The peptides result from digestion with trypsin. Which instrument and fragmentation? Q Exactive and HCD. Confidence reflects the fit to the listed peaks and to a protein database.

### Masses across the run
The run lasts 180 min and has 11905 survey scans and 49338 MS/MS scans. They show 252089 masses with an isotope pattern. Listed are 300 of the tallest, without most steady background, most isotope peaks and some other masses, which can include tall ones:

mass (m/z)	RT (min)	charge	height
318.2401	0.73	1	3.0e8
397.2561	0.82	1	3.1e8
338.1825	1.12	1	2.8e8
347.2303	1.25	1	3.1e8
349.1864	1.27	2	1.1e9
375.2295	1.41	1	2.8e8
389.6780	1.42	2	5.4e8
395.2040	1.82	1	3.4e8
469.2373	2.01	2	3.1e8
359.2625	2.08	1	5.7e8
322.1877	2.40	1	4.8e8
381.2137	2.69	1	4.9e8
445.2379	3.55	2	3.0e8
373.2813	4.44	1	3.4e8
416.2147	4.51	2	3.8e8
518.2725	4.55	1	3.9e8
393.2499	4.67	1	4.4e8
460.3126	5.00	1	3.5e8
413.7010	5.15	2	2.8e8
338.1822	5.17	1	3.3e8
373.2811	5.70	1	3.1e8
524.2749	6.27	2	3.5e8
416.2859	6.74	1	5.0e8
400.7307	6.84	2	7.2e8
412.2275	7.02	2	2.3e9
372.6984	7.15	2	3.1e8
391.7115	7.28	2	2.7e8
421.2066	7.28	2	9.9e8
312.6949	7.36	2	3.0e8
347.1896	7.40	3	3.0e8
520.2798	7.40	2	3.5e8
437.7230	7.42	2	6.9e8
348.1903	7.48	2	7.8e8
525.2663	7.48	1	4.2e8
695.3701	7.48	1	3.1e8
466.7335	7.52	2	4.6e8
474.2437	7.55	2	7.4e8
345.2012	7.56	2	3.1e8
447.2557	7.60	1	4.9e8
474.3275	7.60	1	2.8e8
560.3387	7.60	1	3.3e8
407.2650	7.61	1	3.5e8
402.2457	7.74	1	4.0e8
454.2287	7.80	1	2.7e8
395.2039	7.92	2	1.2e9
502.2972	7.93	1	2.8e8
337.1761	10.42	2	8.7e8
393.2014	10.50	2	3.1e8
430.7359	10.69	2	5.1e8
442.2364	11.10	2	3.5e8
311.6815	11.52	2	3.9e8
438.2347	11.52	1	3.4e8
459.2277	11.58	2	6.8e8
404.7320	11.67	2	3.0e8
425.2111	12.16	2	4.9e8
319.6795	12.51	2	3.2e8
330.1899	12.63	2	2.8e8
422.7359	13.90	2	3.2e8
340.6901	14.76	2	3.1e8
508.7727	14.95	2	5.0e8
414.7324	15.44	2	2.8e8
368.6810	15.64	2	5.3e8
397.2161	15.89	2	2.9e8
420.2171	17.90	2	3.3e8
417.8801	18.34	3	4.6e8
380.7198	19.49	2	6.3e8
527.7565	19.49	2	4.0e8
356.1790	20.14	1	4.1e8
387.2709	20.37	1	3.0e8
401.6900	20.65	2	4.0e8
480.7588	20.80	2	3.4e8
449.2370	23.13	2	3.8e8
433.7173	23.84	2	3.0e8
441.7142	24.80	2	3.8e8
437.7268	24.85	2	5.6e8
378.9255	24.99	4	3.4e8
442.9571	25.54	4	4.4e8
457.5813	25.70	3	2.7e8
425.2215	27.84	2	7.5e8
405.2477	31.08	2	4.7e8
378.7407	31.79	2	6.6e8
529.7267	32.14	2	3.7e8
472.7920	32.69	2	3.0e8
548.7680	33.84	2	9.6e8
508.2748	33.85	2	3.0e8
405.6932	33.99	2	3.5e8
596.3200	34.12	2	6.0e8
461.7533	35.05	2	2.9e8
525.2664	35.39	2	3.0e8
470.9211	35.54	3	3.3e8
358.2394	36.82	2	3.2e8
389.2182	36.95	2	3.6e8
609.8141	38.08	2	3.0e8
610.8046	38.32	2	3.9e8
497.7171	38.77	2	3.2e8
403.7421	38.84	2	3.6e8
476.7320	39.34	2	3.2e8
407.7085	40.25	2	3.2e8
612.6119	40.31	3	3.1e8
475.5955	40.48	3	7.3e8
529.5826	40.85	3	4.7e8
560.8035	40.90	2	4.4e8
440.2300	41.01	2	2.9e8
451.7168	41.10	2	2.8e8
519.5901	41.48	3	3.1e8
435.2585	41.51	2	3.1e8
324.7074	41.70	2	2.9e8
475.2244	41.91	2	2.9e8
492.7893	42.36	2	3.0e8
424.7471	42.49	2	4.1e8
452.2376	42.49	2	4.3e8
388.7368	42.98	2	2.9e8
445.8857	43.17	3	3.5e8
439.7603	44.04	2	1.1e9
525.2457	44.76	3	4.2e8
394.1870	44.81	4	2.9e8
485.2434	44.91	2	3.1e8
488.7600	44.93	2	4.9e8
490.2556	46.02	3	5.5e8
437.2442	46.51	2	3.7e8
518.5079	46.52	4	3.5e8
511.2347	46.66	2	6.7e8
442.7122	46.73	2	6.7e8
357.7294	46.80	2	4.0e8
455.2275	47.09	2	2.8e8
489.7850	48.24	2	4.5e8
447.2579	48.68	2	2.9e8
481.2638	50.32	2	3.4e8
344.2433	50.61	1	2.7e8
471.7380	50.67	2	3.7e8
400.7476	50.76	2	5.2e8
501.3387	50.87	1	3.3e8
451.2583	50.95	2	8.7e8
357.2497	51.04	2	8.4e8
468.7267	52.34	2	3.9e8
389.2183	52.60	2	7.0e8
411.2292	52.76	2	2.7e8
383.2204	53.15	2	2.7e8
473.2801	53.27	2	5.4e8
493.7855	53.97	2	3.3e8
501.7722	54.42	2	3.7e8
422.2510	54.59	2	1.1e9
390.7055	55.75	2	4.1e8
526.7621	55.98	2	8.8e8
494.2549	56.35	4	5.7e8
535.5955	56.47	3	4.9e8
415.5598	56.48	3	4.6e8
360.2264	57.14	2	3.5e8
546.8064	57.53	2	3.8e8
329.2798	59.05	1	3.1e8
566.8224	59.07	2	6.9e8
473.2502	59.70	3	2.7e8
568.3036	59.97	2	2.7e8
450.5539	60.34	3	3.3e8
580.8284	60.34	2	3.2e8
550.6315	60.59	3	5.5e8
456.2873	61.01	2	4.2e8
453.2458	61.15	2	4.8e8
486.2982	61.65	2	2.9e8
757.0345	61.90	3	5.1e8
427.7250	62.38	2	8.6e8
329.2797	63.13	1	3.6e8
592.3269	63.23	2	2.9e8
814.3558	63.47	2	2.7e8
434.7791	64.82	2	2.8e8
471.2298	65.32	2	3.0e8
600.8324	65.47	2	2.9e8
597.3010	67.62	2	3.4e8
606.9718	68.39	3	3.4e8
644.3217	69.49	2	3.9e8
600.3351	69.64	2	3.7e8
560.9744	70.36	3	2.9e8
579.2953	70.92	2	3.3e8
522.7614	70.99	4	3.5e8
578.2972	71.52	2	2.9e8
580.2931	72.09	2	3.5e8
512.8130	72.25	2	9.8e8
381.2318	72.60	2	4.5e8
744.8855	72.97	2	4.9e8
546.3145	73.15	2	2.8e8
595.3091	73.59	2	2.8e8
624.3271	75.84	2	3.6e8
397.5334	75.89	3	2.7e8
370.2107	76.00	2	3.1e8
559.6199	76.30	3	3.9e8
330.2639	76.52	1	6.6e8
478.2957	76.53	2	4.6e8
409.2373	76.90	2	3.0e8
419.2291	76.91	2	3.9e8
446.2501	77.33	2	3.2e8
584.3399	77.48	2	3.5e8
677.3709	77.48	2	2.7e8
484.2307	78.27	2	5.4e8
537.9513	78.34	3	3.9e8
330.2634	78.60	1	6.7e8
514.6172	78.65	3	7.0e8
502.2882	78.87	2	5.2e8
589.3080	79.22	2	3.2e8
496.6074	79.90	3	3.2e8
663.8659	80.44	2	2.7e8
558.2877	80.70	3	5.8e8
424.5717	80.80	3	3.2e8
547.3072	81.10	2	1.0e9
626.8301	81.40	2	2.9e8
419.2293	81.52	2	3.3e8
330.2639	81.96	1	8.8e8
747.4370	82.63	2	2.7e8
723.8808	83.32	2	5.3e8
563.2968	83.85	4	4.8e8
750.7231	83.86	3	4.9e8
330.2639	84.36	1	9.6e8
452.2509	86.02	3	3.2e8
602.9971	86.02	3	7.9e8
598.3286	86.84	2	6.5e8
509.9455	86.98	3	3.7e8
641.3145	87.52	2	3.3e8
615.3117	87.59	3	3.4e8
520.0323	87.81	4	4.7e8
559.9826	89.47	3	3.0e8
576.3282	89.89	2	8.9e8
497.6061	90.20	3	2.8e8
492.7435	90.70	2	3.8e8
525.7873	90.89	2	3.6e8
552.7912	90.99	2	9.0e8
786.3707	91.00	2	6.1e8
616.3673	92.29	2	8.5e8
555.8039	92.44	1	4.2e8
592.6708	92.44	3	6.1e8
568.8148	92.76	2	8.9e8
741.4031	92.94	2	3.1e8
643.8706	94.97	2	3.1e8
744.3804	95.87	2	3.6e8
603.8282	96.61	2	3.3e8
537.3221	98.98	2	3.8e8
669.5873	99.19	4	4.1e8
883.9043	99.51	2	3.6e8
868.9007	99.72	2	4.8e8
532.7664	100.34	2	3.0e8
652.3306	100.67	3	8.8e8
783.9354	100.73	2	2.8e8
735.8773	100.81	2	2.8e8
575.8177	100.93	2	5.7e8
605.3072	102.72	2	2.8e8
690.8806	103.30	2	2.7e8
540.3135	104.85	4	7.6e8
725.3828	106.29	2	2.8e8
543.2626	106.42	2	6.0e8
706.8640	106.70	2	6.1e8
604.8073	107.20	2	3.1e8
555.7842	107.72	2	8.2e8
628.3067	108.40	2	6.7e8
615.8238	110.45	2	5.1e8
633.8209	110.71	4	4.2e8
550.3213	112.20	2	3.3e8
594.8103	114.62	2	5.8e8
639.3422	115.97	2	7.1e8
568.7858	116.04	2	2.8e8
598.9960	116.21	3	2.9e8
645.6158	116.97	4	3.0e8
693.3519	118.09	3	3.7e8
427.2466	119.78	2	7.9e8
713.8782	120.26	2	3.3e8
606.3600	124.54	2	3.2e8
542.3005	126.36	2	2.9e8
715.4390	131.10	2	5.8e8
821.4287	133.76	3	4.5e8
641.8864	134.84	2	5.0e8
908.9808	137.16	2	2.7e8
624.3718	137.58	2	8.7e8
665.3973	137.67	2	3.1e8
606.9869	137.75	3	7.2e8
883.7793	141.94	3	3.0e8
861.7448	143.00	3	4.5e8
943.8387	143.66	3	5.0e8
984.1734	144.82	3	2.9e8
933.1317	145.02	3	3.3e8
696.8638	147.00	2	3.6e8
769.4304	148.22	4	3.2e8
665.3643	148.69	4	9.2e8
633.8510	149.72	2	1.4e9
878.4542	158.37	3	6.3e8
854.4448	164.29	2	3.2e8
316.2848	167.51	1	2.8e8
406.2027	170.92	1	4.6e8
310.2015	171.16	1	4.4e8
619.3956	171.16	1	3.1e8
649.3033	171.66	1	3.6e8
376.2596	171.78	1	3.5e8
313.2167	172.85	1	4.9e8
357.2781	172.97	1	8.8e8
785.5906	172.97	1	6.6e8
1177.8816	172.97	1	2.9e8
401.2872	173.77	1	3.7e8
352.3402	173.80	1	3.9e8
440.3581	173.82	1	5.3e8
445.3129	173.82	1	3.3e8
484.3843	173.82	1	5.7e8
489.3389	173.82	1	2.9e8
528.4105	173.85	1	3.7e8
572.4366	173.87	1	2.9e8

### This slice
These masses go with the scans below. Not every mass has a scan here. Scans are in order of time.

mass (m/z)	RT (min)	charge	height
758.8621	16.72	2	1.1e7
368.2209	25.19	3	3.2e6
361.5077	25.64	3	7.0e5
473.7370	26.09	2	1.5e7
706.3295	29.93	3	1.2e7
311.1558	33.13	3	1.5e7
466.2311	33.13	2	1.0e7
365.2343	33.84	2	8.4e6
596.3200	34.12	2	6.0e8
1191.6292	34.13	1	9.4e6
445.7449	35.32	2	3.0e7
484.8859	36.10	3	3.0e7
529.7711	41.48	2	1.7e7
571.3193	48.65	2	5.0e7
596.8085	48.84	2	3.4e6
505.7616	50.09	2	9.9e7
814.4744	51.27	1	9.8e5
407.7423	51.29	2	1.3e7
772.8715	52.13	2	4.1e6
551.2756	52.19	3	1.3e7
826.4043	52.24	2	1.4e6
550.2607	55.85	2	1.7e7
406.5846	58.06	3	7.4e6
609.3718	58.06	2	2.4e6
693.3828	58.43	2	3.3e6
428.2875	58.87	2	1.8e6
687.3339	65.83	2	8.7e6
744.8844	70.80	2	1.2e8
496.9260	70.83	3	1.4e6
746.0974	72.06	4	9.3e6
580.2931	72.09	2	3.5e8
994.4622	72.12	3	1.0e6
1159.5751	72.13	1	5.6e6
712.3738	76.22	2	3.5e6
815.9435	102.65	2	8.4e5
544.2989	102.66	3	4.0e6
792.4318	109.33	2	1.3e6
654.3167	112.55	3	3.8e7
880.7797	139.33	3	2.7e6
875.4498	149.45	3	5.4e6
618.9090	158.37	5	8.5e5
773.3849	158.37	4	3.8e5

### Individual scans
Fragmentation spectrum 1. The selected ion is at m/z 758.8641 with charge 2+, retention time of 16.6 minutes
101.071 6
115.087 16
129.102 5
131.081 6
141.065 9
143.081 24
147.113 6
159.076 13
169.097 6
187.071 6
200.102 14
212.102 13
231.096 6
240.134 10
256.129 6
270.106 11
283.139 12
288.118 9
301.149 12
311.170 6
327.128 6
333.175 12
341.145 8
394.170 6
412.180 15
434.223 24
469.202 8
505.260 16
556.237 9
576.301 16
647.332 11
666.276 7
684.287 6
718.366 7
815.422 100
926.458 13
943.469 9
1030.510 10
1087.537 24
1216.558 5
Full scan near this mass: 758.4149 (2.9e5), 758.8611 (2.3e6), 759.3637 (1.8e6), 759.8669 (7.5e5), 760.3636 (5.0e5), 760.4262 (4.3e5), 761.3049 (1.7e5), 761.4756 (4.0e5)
Fragment ions: 147.113 -> y1, 333.175 -> y3, 434.223 -> y4, 505.260 -> y5, 576.301 -> y6, 647.332 -> y7, 718.366 -> y8, 815.422 -> y9, 943.469 -> y10, 1030.510 -> y11, 1087.537 -> y12, 143.081 -> b2, 200.102 -> b3, 301.149 -> b4, 129.102 -> y1-H2O, 926.458 -> y10-NH3, 283.139 -> b4-H2O, 412.180 -> b5-H2O, 469.202 -> b6-H2O, 556.237 -> b7-H2O, 684.287 -> b8-H2O, 115.087 -> a2, 131.081 -> GT-CO internal, 141.065 -> GT-H2O internal, 159.076 -> GT internal, 169.097 -> PA internal, 187.071 -> EG internal, 231.096 -> TE internal, 240.134 -> PAA internal, 270.106 -> GTE-H2O internal, 288.118 -> GTE internal, 311.170 -> PAAA internal, 101.071 -> immonium Q
Call: AAGTEGSQPAAAATGEK (99%)

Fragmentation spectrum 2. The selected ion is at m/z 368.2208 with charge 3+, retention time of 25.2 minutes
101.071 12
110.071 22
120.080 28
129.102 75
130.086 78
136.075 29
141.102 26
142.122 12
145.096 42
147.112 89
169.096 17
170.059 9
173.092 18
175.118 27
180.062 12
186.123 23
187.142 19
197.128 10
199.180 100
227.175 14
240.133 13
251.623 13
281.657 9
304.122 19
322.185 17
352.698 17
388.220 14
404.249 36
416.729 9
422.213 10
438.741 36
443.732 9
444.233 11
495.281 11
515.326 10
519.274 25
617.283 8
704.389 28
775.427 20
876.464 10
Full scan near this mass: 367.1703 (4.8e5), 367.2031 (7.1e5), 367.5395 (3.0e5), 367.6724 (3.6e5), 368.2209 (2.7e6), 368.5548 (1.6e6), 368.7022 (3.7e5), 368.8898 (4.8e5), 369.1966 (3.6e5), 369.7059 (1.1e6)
Fragment ions: 147.112 -> y1, 404.249 -> y4, 519.274 -> y5, 704.389 -> y6, 352.698 -> y6^2, 775.427 -> y7, 388.220 -> y7^2, 876.464 -> y8, 438.741 -> y8^2, 495.281 -> y9^2, 227.175 -> b2, 129.102 -> y1-H2O, 130.086 -> y1-NH3, 199.180 -> a2, 145.096 -> TA-CO internal, 173.092 -> TA internal
Call: LLTAK(cam)DSGIK (90%)

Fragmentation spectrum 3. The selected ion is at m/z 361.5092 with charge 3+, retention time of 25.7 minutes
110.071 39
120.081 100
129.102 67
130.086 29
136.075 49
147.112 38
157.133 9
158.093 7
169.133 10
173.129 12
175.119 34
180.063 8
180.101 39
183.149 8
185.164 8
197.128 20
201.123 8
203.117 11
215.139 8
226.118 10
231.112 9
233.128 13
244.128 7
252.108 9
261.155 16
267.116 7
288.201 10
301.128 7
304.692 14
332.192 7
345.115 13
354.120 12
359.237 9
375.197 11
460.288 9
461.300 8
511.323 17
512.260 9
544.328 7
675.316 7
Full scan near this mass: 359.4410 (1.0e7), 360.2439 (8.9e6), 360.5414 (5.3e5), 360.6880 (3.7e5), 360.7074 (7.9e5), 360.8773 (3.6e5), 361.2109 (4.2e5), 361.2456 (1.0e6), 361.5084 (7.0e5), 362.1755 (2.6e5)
Fragment ions: 147.112 -> y1, 261.155 -> y2, 375.197 -> y3, 512.260 -> y4, 675.316 -> y5, 129.102 -> y1-H2O, 130.086 -> y1-NH3, 244.128 -> y2-NH3, 197.128 -> b2-CH4SO, 233.128 -> a2, 252.108 -> HN internal, 301.128 -> YH internal, 110.071 -> immonium H, 120.081 -> immonium F, 136.075 -> immonium Y
Call: LM(ox)FYHNNK (90%)

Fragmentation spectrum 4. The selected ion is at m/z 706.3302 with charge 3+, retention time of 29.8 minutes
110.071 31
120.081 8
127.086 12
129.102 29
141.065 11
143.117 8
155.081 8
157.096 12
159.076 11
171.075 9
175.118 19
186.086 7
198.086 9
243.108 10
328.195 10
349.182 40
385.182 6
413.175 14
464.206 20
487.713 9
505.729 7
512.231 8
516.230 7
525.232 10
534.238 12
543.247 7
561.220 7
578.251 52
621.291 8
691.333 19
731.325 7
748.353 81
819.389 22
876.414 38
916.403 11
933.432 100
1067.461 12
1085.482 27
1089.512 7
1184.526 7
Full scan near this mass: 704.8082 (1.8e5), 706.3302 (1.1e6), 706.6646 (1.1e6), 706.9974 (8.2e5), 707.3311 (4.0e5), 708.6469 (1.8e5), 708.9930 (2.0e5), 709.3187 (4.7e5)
Fragment ions: 175.118 -> y1, 748.353 -> y6, 691.333 -> y12^2, 819.389 -> y15^2, 731.325 -> y6-NH3, 110.071 -> immonium H, 120.081 -> immonium F
Call: HSAPSGAQAATRSFEDQ(deam)LSR (35%)

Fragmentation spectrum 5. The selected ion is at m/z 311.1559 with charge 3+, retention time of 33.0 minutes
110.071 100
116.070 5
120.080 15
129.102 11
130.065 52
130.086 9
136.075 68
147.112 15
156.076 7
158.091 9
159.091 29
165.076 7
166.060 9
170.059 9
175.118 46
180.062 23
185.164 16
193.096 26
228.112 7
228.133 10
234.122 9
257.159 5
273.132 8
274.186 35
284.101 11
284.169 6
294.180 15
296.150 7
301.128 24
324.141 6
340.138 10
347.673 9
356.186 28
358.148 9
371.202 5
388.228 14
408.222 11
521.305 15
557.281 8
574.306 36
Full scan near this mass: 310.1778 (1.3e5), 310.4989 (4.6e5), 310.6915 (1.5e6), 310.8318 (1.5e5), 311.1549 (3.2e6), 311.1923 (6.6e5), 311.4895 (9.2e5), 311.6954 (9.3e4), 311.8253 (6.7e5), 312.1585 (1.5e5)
Fragment ions: 175.118 -> y1, 274.186 -> y2, 388.228 -> y3, 574.306 -> y4, 356.186 -> y5^2, 358.148 -> b3, 158.091 -> y1-NH3, 257.159 -> y2-NH3, 371.202 -> y3-NH3, 557.281 -> y4-NH3, 347.673 -> y5-NH3^2, 340.138 -> b3-H2O, 193.096 -> a2, 273.132 -> YH-CO internal, 296.150 -> HW-CO internal, 301.128 -> YH internal, 324.141 -> HW internal, 110.071 -> immonium H, 136.075 -> immonium Y, 159.091 -> immonium W
Call: GYHWNVR (99%)

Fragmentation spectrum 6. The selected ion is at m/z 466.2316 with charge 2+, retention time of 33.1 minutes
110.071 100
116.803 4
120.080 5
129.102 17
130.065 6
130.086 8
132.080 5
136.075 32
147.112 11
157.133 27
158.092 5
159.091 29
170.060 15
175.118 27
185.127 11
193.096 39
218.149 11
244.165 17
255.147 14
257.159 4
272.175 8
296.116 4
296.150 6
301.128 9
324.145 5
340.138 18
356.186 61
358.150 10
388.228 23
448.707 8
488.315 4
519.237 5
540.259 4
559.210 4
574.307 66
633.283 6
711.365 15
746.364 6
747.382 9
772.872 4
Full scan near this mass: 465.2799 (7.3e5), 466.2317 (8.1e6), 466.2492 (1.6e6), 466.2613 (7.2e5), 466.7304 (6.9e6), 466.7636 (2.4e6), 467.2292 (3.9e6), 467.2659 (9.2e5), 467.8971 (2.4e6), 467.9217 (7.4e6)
The same neutral mass as scan 5, at another charge and at about the same time. Shared peaks include scan 5's b3, y1, y3, y4 and y5^2.
Fragment ions: 175.118 -> y1, 388.228 -> y3, 574.307 -> y4, 711.365 -> y5, 356.186 -> y5^2, 358.150 -> b3, 158.092 -> y1-NH3, 257.159 -> y2-NH3, 340.138 -> b3-H2O, 193.096 -> a2, 296.150 -> HW-CO internal, 301.128 -> YH internal, 324.145 -> HW internal, 110.071 -> immonium H, 136.075 -> immonium Y, 159.091 -> immonium W
Call: GYHWNVR (90%)

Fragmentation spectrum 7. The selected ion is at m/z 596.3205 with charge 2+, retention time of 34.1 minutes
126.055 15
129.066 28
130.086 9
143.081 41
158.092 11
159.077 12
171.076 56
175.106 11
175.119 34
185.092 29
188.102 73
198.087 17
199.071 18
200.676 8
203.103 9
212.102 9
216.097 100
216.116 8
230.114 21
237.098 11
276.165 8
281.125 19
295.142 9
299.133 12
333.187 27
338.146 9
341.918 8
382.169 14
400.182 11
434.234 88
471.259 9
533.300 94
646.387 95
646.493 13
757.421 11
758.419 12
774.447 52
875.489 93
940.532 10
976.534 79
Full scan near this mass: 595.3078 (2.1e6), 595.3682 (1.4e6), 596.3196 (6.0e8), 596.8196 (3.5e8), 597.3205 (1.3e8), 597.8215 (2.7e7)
Fragment ions: 175.119 -> y1, 276.165 -> y2, 333.187 -> y3, 434.234 -> y4, 533.300 -> y5, 646.387 -> y6, 774.447 -> y7, 875.489 -> y8, 976.534 -> y9, 216.097 -> b2, 158.092 -> y1-NH3, 757.421 -> y7-NH3, 198.087 -> b2-H2O, 199.071 -> b2-NH3, 299.133 -> b3-H2O, 400.182 -> b4-H2O, 188.102 -> a2, 159.077 -> TG internal, 175.106 -> TT-CO internal, 185.092 -> TT-H2O internal, 203.103 -> TT internal, 212.102 -> TQ-H2O internal, 230.114 -> TQ internal
Call: NTTTQLVTGTR (99%)

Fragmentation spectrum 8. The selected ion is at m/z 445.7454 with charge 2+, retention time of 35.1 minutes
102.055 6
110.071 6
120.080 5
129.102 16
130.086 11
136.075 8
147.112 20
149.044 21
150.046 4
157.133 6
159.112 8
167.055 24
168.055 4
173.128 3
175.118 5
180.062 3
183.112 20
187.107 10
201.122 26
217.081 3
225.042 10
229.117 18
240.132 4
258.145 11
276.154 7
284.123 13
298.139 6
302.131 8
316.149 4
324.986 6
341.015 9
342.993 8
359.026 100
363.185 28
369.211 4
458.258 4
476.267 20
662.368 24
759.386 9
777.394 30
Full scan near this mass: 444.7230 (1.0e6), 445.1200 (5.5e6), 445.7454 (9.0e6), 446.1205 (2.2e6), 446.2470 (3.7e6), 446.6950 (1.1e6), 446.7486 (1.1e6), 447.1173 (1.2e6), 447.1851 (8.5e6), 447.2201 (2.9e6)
Fragment ions: 147.112 -> y1, 276.154 -> y2, 363.185 -> y3, 476.267 -> y4, 662.368 -> y6, 777.394 -> y7, 229.117 -> b2, 316.149 -> b3, 129.102 -> y1-H2O, 130.086 -> y1-NH3, 258.145 -> y2-H2O, 458.258 -> y4-H2O, 759.386 -> y7-H2O, 298.139 -> b3-H2O, 201.122 -> a2, 159.112 -> SV-CO internal, 187.107 -> SV internal, 217.081 -> SE internal, 284.123 -> DSV-H2O internal, 302.131 -> DSV internal, 102.055 -> immonium E
Call: IDSVLSEK (99%)

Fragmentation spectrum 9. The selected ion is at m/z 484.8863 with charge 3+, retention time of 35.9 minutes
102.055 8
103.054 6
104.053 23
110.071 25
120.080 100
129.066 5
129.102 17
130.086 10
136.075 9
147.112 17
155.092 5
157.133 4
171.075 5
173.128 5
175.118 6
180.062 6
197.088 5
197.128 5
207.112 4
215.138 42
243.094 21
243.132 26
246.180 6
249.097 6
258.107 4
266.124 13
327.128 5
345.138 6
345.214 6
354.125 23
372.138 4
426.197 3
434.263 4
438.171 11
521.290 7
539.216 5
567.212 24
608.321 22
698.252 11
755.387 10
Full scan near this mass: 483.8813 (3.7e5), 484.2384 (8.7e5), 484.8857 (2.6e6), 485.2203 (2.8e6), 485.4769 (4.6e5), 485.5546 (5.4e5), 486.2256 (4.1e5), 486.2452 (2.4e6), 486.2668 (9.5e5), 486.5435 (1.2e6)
Fragment ions: no assignments
Call: none found

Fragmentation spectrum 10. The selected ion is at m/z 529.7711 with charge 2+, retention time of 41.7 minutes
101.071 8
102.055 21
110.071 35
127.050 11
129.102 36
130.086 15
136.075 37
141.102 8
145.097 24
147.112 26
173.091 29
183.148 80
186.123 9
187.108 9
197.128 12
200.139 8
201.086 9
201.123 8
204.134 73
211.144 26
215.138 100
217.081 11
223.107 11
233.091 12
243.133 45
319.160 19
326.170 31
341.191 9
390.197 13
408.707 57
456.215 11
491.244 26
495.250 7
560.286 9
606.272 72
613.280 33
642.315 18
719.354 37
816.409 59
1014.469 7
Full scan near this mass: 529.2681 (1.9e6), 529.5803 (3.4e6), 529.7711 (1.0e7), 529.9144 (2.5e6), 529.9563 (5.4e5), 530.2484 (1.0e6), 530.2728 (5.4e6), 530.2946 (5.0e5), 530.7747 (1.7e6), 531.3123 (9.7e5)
Fragment ions: 147.112 -> y1, 204.134 -> y2, 319.160 -> y3, 390.197 -> y4, 491.244 -> y5, 606.272 -> y6, 719.354 -> y7, 816.409 -> y8, 408.707 -> y8^2, 243.133 -> b2, 129.102 -> y1-H2O, 130.086 -> y1-NH3, 186.123 -> y2-H2O, 187.108 -> y2-NH3, 215.138 -> a2, 145.097 -> TA-CO internal, 173.091 -> TA internal, 183.148 -> PL-CO internal, 211.144 -> PL internal, 217.081 -> DT internal, 326.170 -> PLD internal, 613.280 -> PLDTAD internal, 102.055 -> immonium E
Call: LEPLDTADGK (99%)

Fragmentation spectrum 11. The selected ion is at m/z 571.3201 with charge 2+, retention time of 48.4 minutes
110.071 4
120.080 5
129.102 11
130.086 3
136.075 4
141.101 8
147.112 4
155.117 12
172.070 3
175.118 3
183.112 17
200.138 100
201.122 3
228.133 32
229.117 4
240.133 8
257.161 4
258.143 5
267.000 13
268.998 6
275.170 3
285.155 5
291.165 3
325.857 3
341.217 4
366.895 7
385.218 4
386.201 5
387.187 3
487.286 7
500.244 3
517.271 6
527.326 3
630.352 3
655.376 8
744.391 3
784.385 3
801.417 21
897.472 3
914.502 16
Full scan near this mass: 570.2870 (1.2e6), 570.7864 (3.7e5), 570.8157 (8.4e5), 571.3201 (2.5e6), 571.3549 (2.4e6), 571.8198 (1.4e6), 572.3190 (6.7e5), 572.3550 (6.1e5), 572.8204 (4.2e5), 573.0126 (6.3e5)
Fragment ions: 147.112 -> y1, 275.170 -> y2, 517.271 -> y4, 630.352 -> y5, 744.391 -> y6, 801.417 -> y7, 914.502 -> y8, 228.133 -> b2, 341.217 -> b3, 129.102 -> y1-H2O, 130.086 -> y1-NH3, 257.161 -> y2-H2O, 258.143 -> y2-NH3, 385.218 -> y3-H2O, 386.201 -> y3-NH3, 500.244 -> y4-NH3, 784.385 -> y7-NH3, 897.472 -> y8-NH3, 200.138 -> a2, 172.070 -> GN internal, 285.155 -> IGN internal
Call: NIIGNLNQQK (99%)

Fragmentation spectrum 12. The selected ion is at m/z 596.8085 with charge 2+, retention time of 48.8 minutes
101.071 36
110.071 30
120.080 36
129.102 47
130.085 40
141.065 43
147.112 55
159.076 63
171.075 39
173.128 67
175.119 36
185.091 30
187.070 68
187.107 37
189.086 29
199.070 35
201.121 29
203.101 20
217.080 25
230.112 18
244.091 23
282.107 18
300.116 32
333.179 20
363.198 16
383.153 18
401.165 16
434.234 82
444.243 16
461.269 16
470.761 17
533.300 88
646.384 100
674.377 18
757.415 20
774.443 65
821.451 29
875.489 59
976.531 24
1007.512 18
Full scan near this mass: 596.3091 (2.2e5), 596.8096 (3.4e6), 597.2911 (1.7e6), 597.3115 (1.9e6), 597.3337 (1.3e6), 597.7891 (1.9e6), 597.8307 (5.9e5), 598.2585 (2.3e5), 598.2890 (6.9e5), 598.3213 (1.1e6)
Compared with scan 7, this peptide measures about 0.98 Da heavier. Recurring here: scan 7's y1, y4, y5, y6, y7, y8 and y9. Moved by the same mass: scan 7's b2 to 217.080.
Fragment ions: 175.119 -> y1, 434.234 -> y4, 533.300 -> y5, 646.384 -> y6, 774.443 -> y7, 875.489 -> y8, 976.531 -> y9, 217.080 -> b2, 757.415 -> y7-NH3, 199.070 -> b2-H2O, 300.116 -> b3-H2O, 401.165 -> b4-H2O, 189.086 -> a2, 141.065 -> TG-H2O internal, 159.076 -> TG internal, 173.128 -> VT-CO internal, 185.091 -> TT-H2O internal, 201.121 -> VT internal, 203.101 -> TT internal, 230.112 -> TQ internal, 444.243 -> TTQL internal, 101.071 -> immonium Q
Call: N(deam)TTTQLVTGTR (98%)

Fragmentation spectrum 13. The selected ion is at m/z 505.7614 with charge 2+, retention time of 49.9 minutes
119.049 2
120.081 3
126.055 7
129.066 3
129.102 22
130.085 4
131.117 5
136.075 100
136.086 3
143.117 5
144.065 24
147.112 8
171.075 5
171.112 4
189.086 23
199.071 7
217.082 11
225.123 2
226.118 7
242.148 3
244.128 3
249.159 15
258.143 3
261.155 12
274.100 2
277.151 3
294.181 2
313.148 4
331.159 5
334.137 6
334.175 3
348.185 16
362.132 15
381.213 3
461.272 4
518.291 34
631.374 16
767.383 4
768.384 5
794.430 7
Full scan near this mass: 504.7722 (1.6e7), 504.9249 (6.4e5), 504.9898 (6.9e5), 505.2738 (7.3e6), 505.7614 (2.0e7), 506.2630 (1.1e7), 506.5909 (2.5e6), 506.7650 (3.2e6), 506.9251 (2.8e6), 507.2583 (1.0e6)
Fragment ions: 147.112 -> y1, 261.155 -> y2, 348.185 -> y3, 461.272 -> y4, 518.291 -> y5, 631.374 -> y6, 794.430 -> y7, 217.082 -> b2, 129.102 -> y1-H2O, 130.085 -> y1-NH3, 244.128 -> y2-NH3, 331.159 -> y3-NH3, 199.071 -> b2-H2O, 362.132 -> b3-H2O, 189.086 -> a2, 143.117 -> IG-CO internal, 171.112 -> IG internal, 249.159 -> YI-CO internal, 258.143 -> GLS internal, 277.151 -> YI internal, 334.175 -> YIG internal, 136.075 -> immonium Y
Call: DTYIGLSNK (99%)

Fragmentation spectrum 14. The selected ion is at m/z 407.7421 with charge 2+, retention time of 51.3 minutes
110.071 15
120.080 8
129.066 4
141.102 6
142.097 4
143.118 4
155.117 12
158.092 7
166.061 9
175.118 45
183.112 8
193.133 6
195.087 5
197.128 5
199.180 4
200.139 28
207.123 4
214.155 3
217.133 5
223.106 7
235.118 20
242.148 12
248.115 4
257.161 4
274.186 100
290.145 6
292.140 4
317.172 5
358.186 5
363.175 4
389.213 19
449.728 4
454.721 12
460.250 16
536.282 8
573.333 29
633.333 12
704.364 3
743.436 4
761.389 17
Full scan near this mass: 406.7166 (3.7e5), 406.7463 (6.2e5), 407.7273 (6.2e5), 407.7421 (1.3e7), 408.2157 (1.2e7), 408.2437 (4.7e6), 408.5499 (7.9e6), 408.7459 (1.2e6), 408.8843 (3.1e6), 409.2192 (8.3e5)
Fragment ions: 175.118 -> y1, 274.186 -> y2, 389.213 -> y3, 460.250 -> y4, 573.333 -> y5, 743.436 -> y7, 129.066 -> b2, 242.148 -> b3, 158.092 -> y1-NH3, 257.161 -> y2-NH3, 214.155 -> a3
Call: AGILADVR (99%)

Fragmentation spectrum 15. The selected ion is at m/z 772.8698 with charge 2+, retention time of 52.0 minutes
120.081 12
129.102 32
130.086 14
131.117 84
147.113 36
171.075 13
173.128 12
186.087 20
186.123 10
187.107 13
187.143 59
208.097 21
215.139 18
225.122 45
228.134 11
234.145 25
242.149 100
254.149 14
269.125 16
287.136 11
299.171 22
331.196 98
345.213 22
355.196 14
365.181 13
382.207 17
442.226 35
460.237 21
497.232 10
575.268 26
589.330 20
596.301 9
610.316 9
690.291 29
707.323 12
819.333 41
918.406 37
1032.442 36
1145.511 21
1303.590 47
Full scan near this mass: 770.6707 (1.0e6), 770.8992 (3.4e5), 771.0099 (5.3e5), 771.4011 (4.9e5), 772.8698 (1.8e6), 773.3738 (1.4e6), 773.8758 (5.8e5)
Fragment ions: 147.113 -> y1, 234.145 -> y2, 331.196 -> y3, 460.237 -> y4, 575.268 -> y5, 690.291 -> y6, 819.333 -> y7, 918.406 -> y8, 1032.442 -> y9, 1145.511 -> y10, 1303.590 -> y12, 242.149 -> b2, 299.171 -> b3, 129.102 -> y1-H2O, 130.086 -> y1-NH3, 442.226 -> y4-H2O, 707.323 -> y13-H2O^2, 225.122 -> b2-NH3, 382.207 -> b4-H2O, 610.316 -> b6-NH3, 186.087 -> QG internal, 187.143 -> TL-CO internal, 215.139 -> TL internal, 228.134 -> LN internal, 269.125 -> QGT-H2O internal, 287.136 -> QGT internal
Call: IQGTLNVEDDEPSK (99%)

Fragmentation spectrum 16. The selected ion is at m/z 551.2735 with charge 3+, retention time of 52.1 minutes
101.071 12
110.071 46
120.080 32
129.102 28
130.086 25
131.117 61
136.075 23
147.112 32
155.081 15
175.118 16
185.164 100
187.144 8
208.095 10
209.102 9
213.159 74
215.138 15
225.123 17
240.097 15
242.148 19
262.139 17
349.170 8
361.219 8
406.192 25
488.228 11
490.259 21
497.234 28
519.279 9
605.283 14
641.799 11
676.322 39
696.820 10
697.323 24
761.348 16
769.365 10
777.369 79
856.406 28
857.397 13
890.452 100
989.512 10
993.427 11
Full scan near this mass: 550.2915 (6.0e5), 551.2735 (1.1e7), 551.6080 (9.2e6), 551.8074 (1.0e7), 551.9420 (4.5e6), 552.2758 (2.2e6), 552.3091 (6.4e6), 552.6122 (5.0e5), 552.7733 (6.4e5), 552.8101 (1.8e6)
Fragment ions: 147.112 -> y1, 262.139 -> y2, 349.170 -> y3, 406.192 -> y4, 519.279 -> y5, 769.365 -> y7, 856.406 -> y8, 497.234 -> y9^2, 641.799 -> y12^2, 242.148 -> b2, 129.102 -> y1-H2O, 130.086 -> y1-NH3, 488.228 -> y9-H2O^2, 696.820 -> y13-H2O^2, 697.323 -> y13-NH3^2, 761.348 -> y14-NH3^2, 225.123 -> b2-NH3, 101.071 -> immonium Q, 110.071 -> immonium H, 120.080 -> immonium F, 136.075 -> immonium Y
Call: LQQAFAHSSYLGSDK (99%)
Looks chimeric with: IVITADESVR, charge 2, m/z 551.81; its peaks: 175.118 -> y1, 213.159 -> b2, 361.219 -> y3, 490.259 -> y4, 605.283 -> y5, 676.322 -> y6, 777.369 -> y7, 890.452 -> y8

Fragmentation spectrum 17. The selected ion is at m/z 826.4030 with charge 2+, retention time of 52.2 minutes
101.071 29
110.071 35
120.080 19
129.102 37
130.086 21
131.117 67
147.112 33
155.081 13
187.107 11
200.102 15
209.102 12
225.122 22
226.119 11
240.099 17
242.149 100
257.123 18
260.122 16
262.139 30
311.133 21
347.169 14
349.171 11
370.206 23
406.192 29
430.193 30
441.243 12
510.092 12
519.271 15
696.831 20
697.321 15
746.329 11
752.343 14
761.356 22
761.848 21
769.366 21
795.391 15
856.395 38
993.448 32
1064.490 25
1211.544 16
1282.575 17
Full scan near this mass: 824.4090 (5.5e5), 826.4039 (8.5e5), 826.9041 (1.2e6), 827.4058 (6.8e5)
The same neutral mass as scan 16, at another charge and at about the same time. The peaks in common include scan 16's b2, y1, y2, y3, y4, y5, y7 and y8.
Fragment ions: 147.112 -> y1, 262.139 -> y2, 349.171 -> y3, 406.192 -> y4, 519.271 -> y5, 769.366 -> y7, 856.395 -> y8, 993.448 -> y9, 1064.490 -> y10, 1211.544 -> y11, 242.149 -> b2, 370.206 -> b3, 441.243 -> b4, 129.102 -> y1-H2O, 130.086 -> y1-NH3, 752.343 -> y7-NH3, 696.831 -> y13-H2O^2, 697.321 -> y13-NH3^2, 761.356 -> y14-NH3^2, 225.122 -> b2-NH3, 200.102 -> QA internal, 209.102 -> AH internal, 257.123 -> QQ internal, 347.169 -> QAF internal, 101.071 -> immonium Q, 110.071 -> immonium H, 120.080 -> immonium F
Call: LQQAFAHSSYLGSDK (99%)

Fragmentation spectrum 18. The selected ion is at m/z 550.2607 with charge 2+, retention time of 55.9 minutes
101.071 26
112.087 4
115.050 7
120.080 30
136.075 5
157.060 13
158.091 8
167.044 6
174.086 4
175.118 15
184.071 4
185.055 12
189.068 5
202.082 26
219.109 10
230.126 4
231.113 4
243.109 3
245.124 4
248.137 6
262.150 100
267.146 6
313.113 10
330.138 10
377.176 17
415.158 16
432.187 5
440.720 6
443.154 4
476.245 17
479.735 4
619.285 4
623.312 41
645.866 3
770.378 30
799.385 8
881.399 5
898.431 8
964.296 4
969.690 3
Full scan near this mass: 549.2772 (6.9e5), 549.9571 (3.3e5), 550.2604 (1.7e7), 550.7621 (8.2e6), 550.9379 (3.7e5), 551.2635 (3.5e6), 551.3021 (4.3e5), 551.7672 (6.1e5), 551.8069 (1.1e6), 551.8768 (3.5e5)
Fragment ions: 175.118 -> y1, 262.150 -> y2, 377.176 -> y3, 476.245 -> y4, 623.312 -> y5, 770.378 -> y6, 898.431 -> y7, 202.082 -> b2, 330.138 -> b3, 158.091 -> y1-NH3, 245.124 -> y2-NH3, 881.399 -> y7-NH3, 440.720 -> y7-H2O^2, 184.071 -> b2-H2O, 185.055 -> b2-NH3, 313.113 -> b3-NH3, 174.086 -> a2, 243.109 -> NQ internal, 101.071 -> immonium Q, 112.087 -> immonium R-NH3, 120.080 -> immonium F
Call: SNQFFVDSR (99%)

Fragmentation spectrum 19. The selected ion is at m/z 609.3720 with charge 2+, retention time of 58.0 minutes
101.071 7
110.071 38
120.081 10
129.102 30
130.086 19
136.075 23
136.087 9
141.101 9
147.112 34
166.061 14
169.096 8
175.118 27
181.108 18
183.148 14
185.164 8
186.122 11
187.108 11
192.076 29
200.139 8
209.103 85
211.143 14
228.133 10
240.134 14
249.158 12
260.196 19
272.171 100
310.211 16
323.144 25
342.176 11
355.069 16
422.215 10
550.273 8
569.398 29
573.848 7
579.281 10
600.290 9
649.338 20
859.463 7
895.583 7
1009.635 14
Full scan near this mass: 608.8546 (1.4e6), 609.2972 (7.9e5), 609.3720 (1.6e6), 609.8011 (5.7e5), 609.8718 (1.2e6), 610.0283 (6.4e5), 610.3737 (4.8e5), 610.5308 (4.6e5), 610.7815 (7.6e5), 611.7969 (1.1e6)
Fragment ions: 147.112 -> y1, 260.196 -> y2, 569.398 -> y5, 895.583 -> y8, 1009.635 -> y9, 573.848 -> y10^2, 209.103 -> b2, 323.144 -> b3, 422.215 -> b4, 550.273 -> b5, 649.338 -> b6, 129.102 -> y1-H2O, 130.086 -> y1-NH3, 181.108 -> a2, 183.148 -> PI-CO internal, 200.139 -> VQ-CO internal, 211.143 -> PI internal, 228.133 -> VQ internal, 310.211 -> VPI internal, 342.176 -> NVQ internal, 101.071 -> immonium Q, 110.071 -> immonium H
Call: AHNVQVPIVIK (99%)

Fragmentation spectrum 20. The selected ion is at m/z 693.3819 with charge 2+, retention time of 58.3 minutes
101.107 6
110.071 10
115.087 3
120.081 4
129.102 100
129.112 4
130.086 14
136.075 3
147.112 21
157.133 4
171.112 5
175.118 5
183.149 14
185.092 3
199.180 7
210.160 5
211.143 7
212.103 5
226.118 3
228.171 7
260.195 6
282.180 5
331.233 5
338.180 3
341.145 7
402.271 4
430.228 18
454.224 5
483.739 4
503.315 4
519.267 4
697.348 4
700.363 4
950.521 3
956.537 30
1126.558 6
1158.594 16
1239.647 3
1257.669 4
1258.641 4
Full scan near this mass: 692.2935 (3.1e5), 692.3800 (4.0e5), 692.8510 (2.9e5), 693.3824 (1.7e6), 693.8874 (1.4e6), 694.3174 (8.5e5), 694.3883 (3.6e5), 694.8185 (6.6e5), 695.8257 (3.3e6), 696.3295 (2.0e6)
Fragment ions: 147.112 -> y1, 260.195 -> y2, 331.233 -> y3, 402.271 -> y4, 503.315 -> y5, 956.537 -> y9, 1158.594 -> y11, 1257.669 -> y12, 228.171 -> b2, 430.228 -> b4, 1126.558 -> b11, 1239.647 -> b12, 129.102 -> y1-H2O, 130.086 -> y1-NH3, 210.160 -> b2-H2O, 211.143 -> b2-NH3, 483.739 -> b9-H2O^2, 519.267 -> b10-H2O^2, 101.107 -> a1, 212.103 -> PN internal, 341.145 -> PNE internal, 454.224 -> PNEL internal
Call: KVSDPNELTAALK (99%)

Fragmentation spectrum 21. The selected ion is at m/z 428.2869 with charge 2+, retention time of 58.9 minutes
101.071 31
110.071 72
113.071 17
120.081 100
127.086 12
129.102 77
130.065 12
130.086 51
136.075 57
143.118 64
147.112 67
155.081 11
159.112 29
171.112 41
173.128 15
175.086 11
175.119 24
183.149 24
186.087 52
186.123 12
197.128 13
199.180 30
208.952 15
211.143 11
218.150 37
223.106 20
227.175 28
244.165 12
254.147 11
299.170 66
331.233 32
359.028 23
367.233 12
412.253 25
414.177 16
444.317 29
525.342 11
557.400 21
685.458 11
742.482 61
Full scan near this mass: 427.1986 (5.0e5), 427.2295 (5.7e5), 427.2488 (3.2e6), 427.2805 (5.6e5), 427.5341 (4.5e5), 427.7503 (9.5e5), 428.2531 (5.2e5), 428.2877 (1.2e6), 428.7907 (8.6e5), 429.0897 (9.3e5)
Fragment ions: 147.112 -> y1, 218.150 -> y2, 331.233 -> y3, 444.317 -> y4, 557.400 -> y5, 685.458 -> y6, 742.482 -> y7, 171.112 -> b2, 299.170 -> b3, 412.253 -> b4, 525.342 -> b5, 129.102 -> y1-H2O, 130.086 -> y1-NH3, 143.118 -> a2, 186.087 -> GQ internal, 199.180 -> IL-CO internal, 227.175 -> IL internal, 101.071 -> immonium Q
Call: IGQILLAK (99%)

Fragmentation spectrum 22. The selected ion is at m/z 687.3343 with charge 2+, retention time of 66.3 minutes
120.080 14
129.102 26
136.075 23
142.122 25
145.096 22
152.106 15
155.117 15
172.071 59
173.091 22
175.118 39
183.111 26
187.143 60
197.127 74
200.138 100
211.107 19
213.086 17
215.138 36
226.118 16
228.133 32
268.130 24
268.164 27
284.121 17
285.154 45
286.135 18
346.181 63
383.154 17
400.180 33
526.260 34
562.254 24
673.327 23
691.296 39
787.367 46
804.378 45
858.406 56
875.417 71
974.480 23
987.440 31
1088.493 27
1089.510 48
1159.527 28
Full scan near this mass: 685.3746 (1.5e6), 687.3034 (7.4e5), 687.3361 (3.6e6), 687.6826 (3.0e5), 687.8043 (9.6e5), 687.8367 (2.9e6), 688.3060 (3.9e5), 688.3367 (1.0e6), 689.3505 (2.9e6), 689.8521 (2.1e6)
Fragment ions: 175.118 -> y1, 346.181 -> y3, 562.254 -> y5, 691.296 -> y6, 804.378 -> y7, 875.417 -> y8, 974.480 -> y9, 1089.510 -> y10, 172.071 -> b2, 285.154 -> b3, 400.180 -> b4, 268.130 -> b3-NH3, 383.154 -> b4-NH3, 286.135 -> GLD internal
Call: NGLDVAIETDGNR (99%)

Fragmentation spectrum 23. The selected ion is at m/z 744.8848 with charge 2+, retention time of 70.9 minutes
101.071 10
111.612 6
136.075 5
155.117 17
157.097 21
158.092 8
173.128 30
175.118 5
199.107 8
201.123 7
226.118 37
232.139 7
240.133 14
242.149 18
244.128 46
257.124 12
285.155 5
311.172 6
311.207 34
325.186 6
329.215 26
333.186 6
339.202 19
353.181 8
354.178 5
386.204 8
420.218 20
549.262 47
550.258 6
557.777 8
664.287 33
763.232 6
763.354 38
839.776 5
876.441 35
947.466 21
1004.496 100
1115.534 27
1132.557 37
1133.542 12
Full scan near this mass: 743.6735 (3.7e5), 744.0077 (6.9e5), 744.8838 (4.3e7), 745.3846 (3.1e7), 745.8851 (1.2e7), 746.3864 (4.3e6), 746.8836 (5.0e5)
Fragment ions: 175.118 -> y1, 232.139 -> y2, 333.186 -> y3, 420.218 -> y4, 549.262 -> y5, 664.287 -> y6, 763.354 -> y7, 876.441 -> y8, 947.466 -> y9, 1004.496 -> y10, 1132.557 -> y11, 157.097 -> b2, 244.128 -> b3, 158.092 -> y1-NH3, 1115.534 -> y11-NH3, 557.777 -> y11-H2O^2, 226.118 -> b3-H2O, 339.202 -> b4-H2O, 173.128 -> SI-CO internal, 201.123 -> SI internal, 242.149 -> IQ internal, 257.124 -> QGA internal, 386.204 -> GSIQ internal, 101.071 -> immonium Q
Call: VGSIQGALVDESTGR (95%)

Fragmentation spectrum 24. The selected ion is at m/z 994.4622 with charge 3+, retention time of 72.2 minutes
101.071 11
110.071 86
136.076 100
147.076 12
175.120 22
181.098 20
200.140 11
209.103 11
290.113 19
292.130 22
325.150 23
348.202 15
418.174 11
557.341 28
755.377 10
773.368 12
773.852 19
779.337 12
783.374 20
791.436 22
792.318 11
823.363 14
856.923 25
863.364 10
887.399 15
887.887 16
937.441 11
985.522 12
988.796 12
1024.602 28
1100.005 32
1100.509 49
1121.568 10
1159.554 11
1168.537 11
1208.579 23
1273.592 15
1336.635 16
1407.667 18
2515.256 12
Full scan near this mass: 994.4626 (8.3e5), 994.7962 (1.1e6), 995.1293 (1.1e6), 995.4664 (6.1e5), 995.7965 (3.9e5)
Fragment ions: 175.120 -> y1, 557.341 -> y5, 791.436 -> y7, 1121.568 -> y10, 1208.579 -> y11, 1336.635 -> y12, 1407.667 -> y13, 1100.005 -> y20^2, 1168.537 -> y21^2, 1273.592 -> y23^2, 783.374 -> b7, 823.363 -> b15^2, 887.399 -> b16^2, 1159.554 -> y21-H2O^2, 290.113 -> b3-H2O, 418.174 -> b4-H2O, 779.337 -> b14-NH3^2, 755.377 -> a7, 988.796 -> precursor-NH3^3, 209.103 -> HA internal, 348.202 -> PIH internal, 101.071 -> immonium Q, 110.071 -> immonium H, 136.076 -> immonium Y, 1100.509 -> y20^2 iso1
Call: GSYQPIHPNDDVNHAQSTNDSFPTAIR (90%)

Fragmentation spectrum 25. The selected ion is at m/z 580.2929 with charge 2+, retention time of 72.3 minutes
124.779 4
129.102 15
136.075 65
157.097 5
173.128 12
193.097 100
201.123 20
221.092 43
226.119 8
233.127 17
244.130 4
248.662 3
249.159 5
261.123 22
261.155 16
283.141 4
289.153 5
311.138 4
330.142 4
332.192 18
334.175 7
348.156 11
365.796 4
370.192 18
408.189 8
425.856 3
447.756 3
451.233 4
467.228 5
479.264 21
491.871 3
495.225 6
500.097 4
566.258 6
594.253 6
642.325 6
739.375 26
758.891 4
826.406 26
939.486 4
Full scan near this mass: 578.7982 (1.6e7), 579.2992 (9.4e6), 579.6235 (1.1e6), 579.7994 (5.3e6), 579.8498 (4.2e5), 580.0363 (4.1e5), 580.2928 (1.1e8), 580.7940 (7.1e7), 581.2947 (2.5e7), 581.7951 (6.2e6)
Fragment ions: 261.155 -> y2, 332.192 -> y3, 479.264 -> y4, 642.325 -> y5, 739.375 -> y6, 370.192 -> y6^2, 826.406 -> y7, 939.486 -> y8, 221.092 -> b2, 334.175 -> b3, 129.102 -> y1-H2O, 244.130 -> y2-NH3, 193.097 -> a2, 173.128 -> IS-CO internal, 201.123 -> IS internal, 233.127 -> PY-CO internal, 261.123 -> PY internal, 283.141 -> YF-CO internal, 311.138 -> YF internal, 330.142 -> SPY-H2O internal, 348.156 -> SPY internal, 408.189 -> PYF internal, 495.225 -> SPYF internal, 136.075 -> immonium Y
Call: GYISPYFANK (99%)

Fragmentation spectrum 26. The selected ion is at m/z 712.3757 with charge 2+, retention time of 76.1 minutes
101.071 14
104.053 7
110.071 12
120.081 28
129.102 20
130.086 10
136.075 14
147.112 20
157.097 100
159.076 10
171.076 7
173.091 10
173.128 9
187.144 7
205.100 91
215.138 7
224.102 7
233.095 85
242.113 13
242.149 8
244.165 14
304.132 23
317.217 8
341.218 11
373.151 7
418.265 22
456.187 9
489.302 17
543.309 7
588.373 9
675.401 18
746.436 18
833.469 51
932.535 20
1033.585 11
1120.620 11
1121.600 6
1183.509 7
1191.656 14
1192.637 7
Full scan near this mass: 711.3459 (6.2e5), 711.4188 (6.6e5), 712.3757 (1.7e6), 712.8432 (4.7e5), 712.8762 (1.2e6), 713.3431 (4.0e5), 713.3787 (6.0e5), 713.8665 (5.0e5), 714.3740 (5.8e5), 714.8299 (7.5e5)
Fragment ions: 147.112 -> y1, 317.217 -> y3, 418.265 -> y4, 489.302 -> y5, 588.373 -> y6, 675.401 -> y7, 746.436 -> y8, 833.469 -> y9, 932.535 -> y10, 1033.585 -> y11, 1120.620 -> y12, 1191.656 -> y13, 233.095 -> b2, 304.132 -> b3, 129.102 -> y1-H2O, 130.086 -> y1-NH3, 373.151 -> b4-H2O, 205.100 -> a2, 159.076 -> AS internal, 173.091 -> AT internal, 104.053 -> immonium M
Call: TMASTVSASVATGLK (99%)

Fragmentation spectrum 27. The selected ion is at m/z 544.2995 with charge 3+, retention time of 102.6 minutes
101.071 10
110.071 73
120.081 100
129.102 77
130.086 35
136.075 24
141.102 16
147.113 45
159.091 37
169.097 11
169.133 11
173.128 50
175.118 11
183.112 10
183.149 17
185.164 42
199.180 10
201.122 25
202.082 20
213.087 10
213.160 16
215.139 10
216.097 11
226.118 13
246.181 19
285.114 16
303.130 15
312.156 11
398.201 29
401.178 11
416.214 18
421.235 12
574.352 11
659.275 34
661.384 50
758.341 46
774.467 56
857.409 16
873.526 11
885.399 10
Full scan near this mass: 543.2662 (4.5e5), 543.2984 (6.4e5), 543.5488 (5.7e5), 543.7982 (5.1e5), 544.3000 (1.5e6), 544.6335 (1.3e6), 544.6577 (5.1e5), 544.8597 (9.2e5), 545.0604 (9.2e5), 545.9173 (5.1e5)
Fragment ions: 147.113 -> y1, 246.181 -> y2, 574.352 -> y5, 661.384 -> y6, 774.467 -> y7, 659.275 -> b5, 758.341 -> b6, 857.409 -> b7, 129.102 -> y1-H2O, 130.086 -> y1-NH3, 202.082 -> a2, 303.130 -> SNT internal, 401.178 -> WDV internal, 416.214 -> LSNT internal, 159.091 -> immonium W
Call: NDKWDVVLSNTLVK (99%)

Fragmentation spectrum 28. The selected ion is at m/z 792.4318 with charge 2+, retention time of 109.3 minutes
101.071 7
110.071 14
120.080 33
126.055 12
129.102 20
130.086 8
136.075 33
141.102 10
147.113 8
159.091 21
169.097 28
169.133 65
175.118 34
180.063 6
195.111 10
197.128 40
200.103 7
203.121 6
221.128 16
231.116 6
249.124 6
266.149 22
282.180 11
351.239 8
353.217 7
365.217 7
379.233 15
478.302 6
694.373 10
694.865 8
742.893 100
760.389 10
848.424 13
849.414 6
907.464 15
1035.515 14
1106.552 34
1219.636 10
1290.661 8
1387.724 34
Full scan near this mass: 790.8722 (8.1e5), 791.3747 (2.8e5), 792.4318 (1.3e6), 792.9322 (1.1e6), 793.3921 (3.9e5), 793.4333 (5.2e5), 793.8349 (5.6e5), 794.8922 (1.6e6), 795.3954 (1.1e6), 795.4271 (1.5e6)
Fragment ions: 175.118 -> y1, 760.389 -> y6, 907.464 -> y7, 1035.515 -> y8, 1106.552 -> y9, 1219.636 -> y10, 1387.724 -> y12, 694.373 -> y12^2, 742.893 -> y13^2, 197.128 -> b2, 365.217 -> b4, 478.302 -> b5, 169.133 -> a2, 141.102 -> PA-CO internal, 169.097 -> PA internal, 195.111 -> PP internal, 200.103 -> AQ internal, 266.149 -> PPA internal, 282.180 -> PAI internal, 353.217 -> PAIA internal, 379.233 -> PPAI internal, 101.071 -> immonium Q, 120.080 -> immonium F
Call: VPPAIAQFQQTLDR (99%)

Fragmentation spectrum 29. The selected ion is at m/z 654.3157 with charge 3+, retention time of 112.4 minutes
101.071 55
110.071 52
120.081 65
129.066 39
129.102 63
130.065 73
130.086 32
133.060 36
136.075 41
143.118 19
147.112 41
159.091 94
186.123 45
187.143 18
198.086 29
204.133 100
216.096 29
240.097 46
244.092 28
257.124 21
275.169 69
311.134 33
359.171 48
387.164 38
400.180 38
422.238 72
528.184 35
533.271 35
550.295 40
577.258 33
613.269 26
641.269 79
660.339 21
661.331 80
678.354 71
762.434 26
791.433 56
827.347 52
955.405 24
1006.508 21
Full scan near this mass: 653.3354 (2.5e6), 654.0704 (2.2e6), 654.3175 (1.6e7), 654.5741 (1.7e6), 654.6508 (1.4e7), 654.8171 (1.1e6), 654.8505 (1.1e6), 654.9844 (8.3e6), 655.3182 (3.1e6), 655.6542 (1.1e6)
Fragment ions: 147.112 -> y1, 204.133 -> y2, 275.169 -> y3, 422.238 -> y4, 550.295 -> y5, 678.354 -> y6, 791.433 -> y7, 244.092 -> b2, 528.184 -> b4, 641.269 -> b5, 827.347 -> b6, 955.405 -> b7, 129.102 -> y1-H2O, 130.086 -> y1-NH3, 186.123 -> y2-H2O, 533.271 -> y5-NH3, 661.331 -> y6-NH3, 216.096 -> a2, 129.066 -> AG internal, 257.124 -> QQ internal, 101.071 -> immonium Q, 110.071 -> immonium H, 120.081 -> immonium F, 159.091 -> immonium W
Call: DQM(ox)HLWQNTLQQFAGK (99%)

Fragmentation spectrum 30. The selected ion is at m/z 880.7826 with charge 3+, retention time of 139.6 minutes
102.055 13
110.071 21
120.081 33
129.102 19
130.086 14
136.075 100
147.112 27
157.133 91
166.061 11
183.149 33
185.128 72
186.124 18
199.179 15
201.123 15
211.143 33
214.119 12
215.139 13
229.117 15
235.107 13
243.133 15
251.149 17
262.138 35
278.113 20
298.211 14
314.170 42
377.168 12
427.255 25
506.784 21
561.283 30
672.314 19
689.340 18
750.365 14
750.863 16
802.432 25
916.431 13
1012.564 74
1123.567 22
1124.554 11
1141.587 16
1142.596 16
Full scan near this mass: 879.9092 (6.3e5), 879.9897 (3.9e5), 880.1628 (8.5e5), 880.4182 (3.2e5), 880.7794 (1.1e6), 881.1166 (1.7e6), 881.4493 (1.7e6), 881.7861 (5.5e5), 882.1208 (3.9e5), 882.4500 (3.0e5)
Fragment ions: 147.112 -> y1, 262.138 -> y2, 377.168 -> y3, 561.283 -> y5, 689.340 -> y6, 802.432 -> y7, 1012.564 -> y9, 506.784 -> y9^2, 185.128 -> b2, 314.170 -> b3, 427.255 -> b4, 750.365 -> b14^2, 129.102 -> y1-H2O, 130.086 -> y1-NH3, 672.314 -> y6-NH3, 157.133 -> a2, 183.149 -> PL-CO internal, 186.124 -> NV-CO internal, 201.123 -> VE-CO internal, 211.143 -> PL internal, 214.119 -> NV internal, 215.139 -> IE-CO internal, 229.117 -> VE internal, 243.133 -> IE internal, 278.113 -> YN internal, 102.055 -> immonium E, 110.071 -> immonium H, 136.075 -> immonium Y, 750.863 -> b14^2 iso1
Call: AIELLGHM(ox)QGGYNVEPLIQALDDK (99%)

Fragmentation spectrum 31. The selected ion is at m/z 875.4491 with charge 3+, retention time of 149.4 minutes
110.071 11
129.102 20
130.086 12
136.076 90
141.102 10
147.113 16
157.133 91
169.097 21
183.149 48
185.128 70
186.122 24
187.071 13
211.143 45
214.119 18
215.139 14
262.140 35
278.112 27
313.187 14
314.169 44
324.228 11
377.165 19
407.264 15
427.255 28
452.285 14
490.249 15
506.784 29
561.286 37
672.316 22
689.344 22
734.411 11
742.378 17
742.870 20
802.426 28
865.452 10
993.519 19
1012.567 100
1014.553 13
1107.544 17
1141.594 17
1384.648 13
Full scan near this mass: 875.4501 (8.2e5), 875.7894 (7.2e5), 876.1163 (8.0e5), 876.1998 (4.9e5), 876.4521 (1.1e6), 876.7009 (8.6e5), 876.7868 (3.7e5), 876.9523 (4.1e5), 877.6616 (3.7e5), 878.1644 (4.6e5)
Compared with scan 30, the neutral mass is about 16.00 Da lighter. Shared peaks include scan 30's y1, y2, y3, y5, y6, y7, y9 and y9^2. Shifted by that mass, divided by the ion's charge: that scan's b14^2 to 742.378.
Fragment ions: 147.113 -> y1, 262.140 -> y2, 377.165 -> y3, 490.249 -> y4, 561.286 -> y5, 689.344 -> y6, 802.426 -> y7, 1012.567 -> y9, 506.784 -> y9^2, 1141.594 -> y10, 185.128 -> b2, 314.169 -> b3, 427.255 -> b4, 734.411 -> b7, 865.452 -> b8, 993.519 -> b9, 1107.544 -> b11, 1384.648 -> b13, 742.378 -> b14^2, 129.102 -> y1-H2O, 130.086 -> y1-NH3, 672.316 -> y6-NH3, 157.133 -> a2, 183.149 -> PL-CO internal, 186.122 -> NV-CO internal, 211.143 -> PL internal, 214.119 -> NV internal, 278.112 -> YN internal, 313.187 -> IQA internal, 324.228 -> PLI internal, 452.285 -> PLIQ internal, 110.071 -> immonium H, 136.076 -> immonium Y
Call: AIELLGHMQGGYNVEPLIQALDDK (99%)

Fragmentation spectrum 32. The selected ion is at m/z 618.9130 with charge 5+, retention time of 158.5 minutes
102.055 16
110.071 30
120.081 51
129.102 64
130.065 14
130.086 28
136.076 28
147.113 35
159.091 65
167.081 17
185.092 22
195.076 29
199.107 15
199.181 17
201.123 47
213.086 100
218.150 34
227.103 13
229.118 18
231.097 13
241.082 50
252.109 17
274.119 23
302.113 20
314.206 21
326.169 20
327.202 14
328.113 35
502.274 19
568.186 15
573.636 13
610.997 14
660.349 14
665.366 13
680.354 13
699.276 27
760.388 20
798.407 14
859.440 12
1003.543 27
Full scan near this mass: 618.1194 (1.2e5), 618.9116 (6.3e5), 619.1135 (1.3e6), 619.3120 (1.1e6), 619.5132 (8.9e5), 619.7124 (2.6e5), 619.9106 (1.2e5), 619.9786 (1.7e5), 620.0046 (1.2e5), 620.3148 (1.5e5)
Fragment ions: 147.113 -> y1, 218.150 -> y2, 1003.543 -> y9, 502.274 -> y9^2, 665.366 -> y12^2, 859.440 -> y15^2, 610.997 -> y16^3, 760.388 -> y19^3, 699.276 -> b6, 129.102 -> y1-H2O, 130.086 -> y1-NH3, 201.123 -> y2-NH3, 314.206 -> y3-NH3, 241.082 -> b2-H2O, 568.186 -> b5-H2O, 102.055 -> a1, 231.097 -> a2, 185.092 -> DP-CO internal, 199.107 -> PT internal, 213.086 -> DP internal, 227.103 -> PE internal, 229.118 -> DL internal, 252.109 -> HN internal, 274.119 -> DW-CO internal, 302.113 -> DW internal, 326.169 -> PDL internal, 327.202 -> PTK internal, 328.113 -> DPD internal, 110.071 -> immonium H, 120.081 -> immonium F, 159.091 -> immonium W
Call: EEDPDLLDWFLHNHPTKPEFADLIAK (90%)

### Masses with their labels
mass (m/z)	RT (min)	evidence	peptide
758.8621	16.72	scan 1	AAGTEGSQPAAAATGEK
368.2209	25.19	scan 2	LLTAK(cam)DSGIK
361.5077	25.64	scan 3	LM(ox)FYHNNK
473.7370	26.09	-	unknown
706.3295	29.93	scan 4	HSAPSGAQAATRSFEDQ(deam)LSR (only a guess)
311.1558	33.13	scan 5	GYHWNVR
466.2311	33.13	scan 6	GYHWNVR
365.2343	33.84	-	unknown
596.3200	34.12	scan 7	NTTTQLVTGTR
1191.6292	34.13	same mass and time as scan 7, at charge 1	NTTTQLVTGTR
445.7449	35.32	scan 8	IDSVLSEK
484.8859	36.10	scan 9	unknown
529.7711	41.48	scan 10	LEPLDTADGK
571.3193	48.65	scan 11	NIIGNLNQQK
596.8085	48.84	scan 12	N(deam)TTTQLVTGTR
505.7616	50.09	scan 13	DTYIGLSNK
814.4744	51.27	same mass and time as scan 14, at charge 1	AGILADVR
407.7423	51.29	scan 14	AGILADVR
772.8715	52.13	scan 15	IQGTLNVEDDEPSK
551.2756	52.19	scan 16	LQQAFAHSSYLGSDK
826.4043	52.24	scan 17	LQQAFAHSSYLGSDK
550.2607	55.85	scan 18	SNQFFVDSR
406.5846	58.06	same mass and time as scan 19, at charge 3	AHNVQVPIVIK
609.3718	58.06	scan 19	AHNVQVPIVIK
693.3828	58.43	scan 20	KVSDPNELTAALK
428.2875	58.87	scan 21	IGQILLAK
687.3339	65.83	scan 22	NGLDVAIETDGNR
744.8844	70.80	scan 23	VGSIQGALVDESTGR
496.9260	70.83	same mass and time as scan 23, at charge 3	VGSIQGALVDESTGR
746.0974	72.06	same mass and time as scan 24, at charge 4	GSYQPIHPNDDVNHAQSTNDSFPTAIR
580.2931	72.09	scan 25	GYISPYFANK
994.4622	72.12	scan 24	GSYQPIHPNDDVNHAQSTNDSFPTAIR
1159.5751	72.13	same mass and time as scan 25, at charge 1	GYISPYFANK
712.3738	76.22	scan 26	TMASTVSASVATGLK
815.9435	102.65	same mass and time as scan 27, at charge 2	NDKWDVVLSNTLVK
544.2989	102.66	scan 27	NDKWDVVLSNTLVK
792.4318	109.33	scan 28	VPPAIAQFQQTLDR
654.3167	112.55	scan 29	DQM(ox)HLWQNTLQQFAGK
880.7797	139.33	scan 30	AIELLGHM(ox)QGGYNVEPLIQALDDK
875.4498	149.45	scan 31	AIELLGHMQGGYNVEPLIQALDDK
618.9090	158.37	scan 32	EEDPDLLDWFLHNHPTKPEFADLIAK
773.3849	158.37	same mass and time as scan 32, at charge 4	EEDPDLLDWFLHNHPTKPEFADLIAK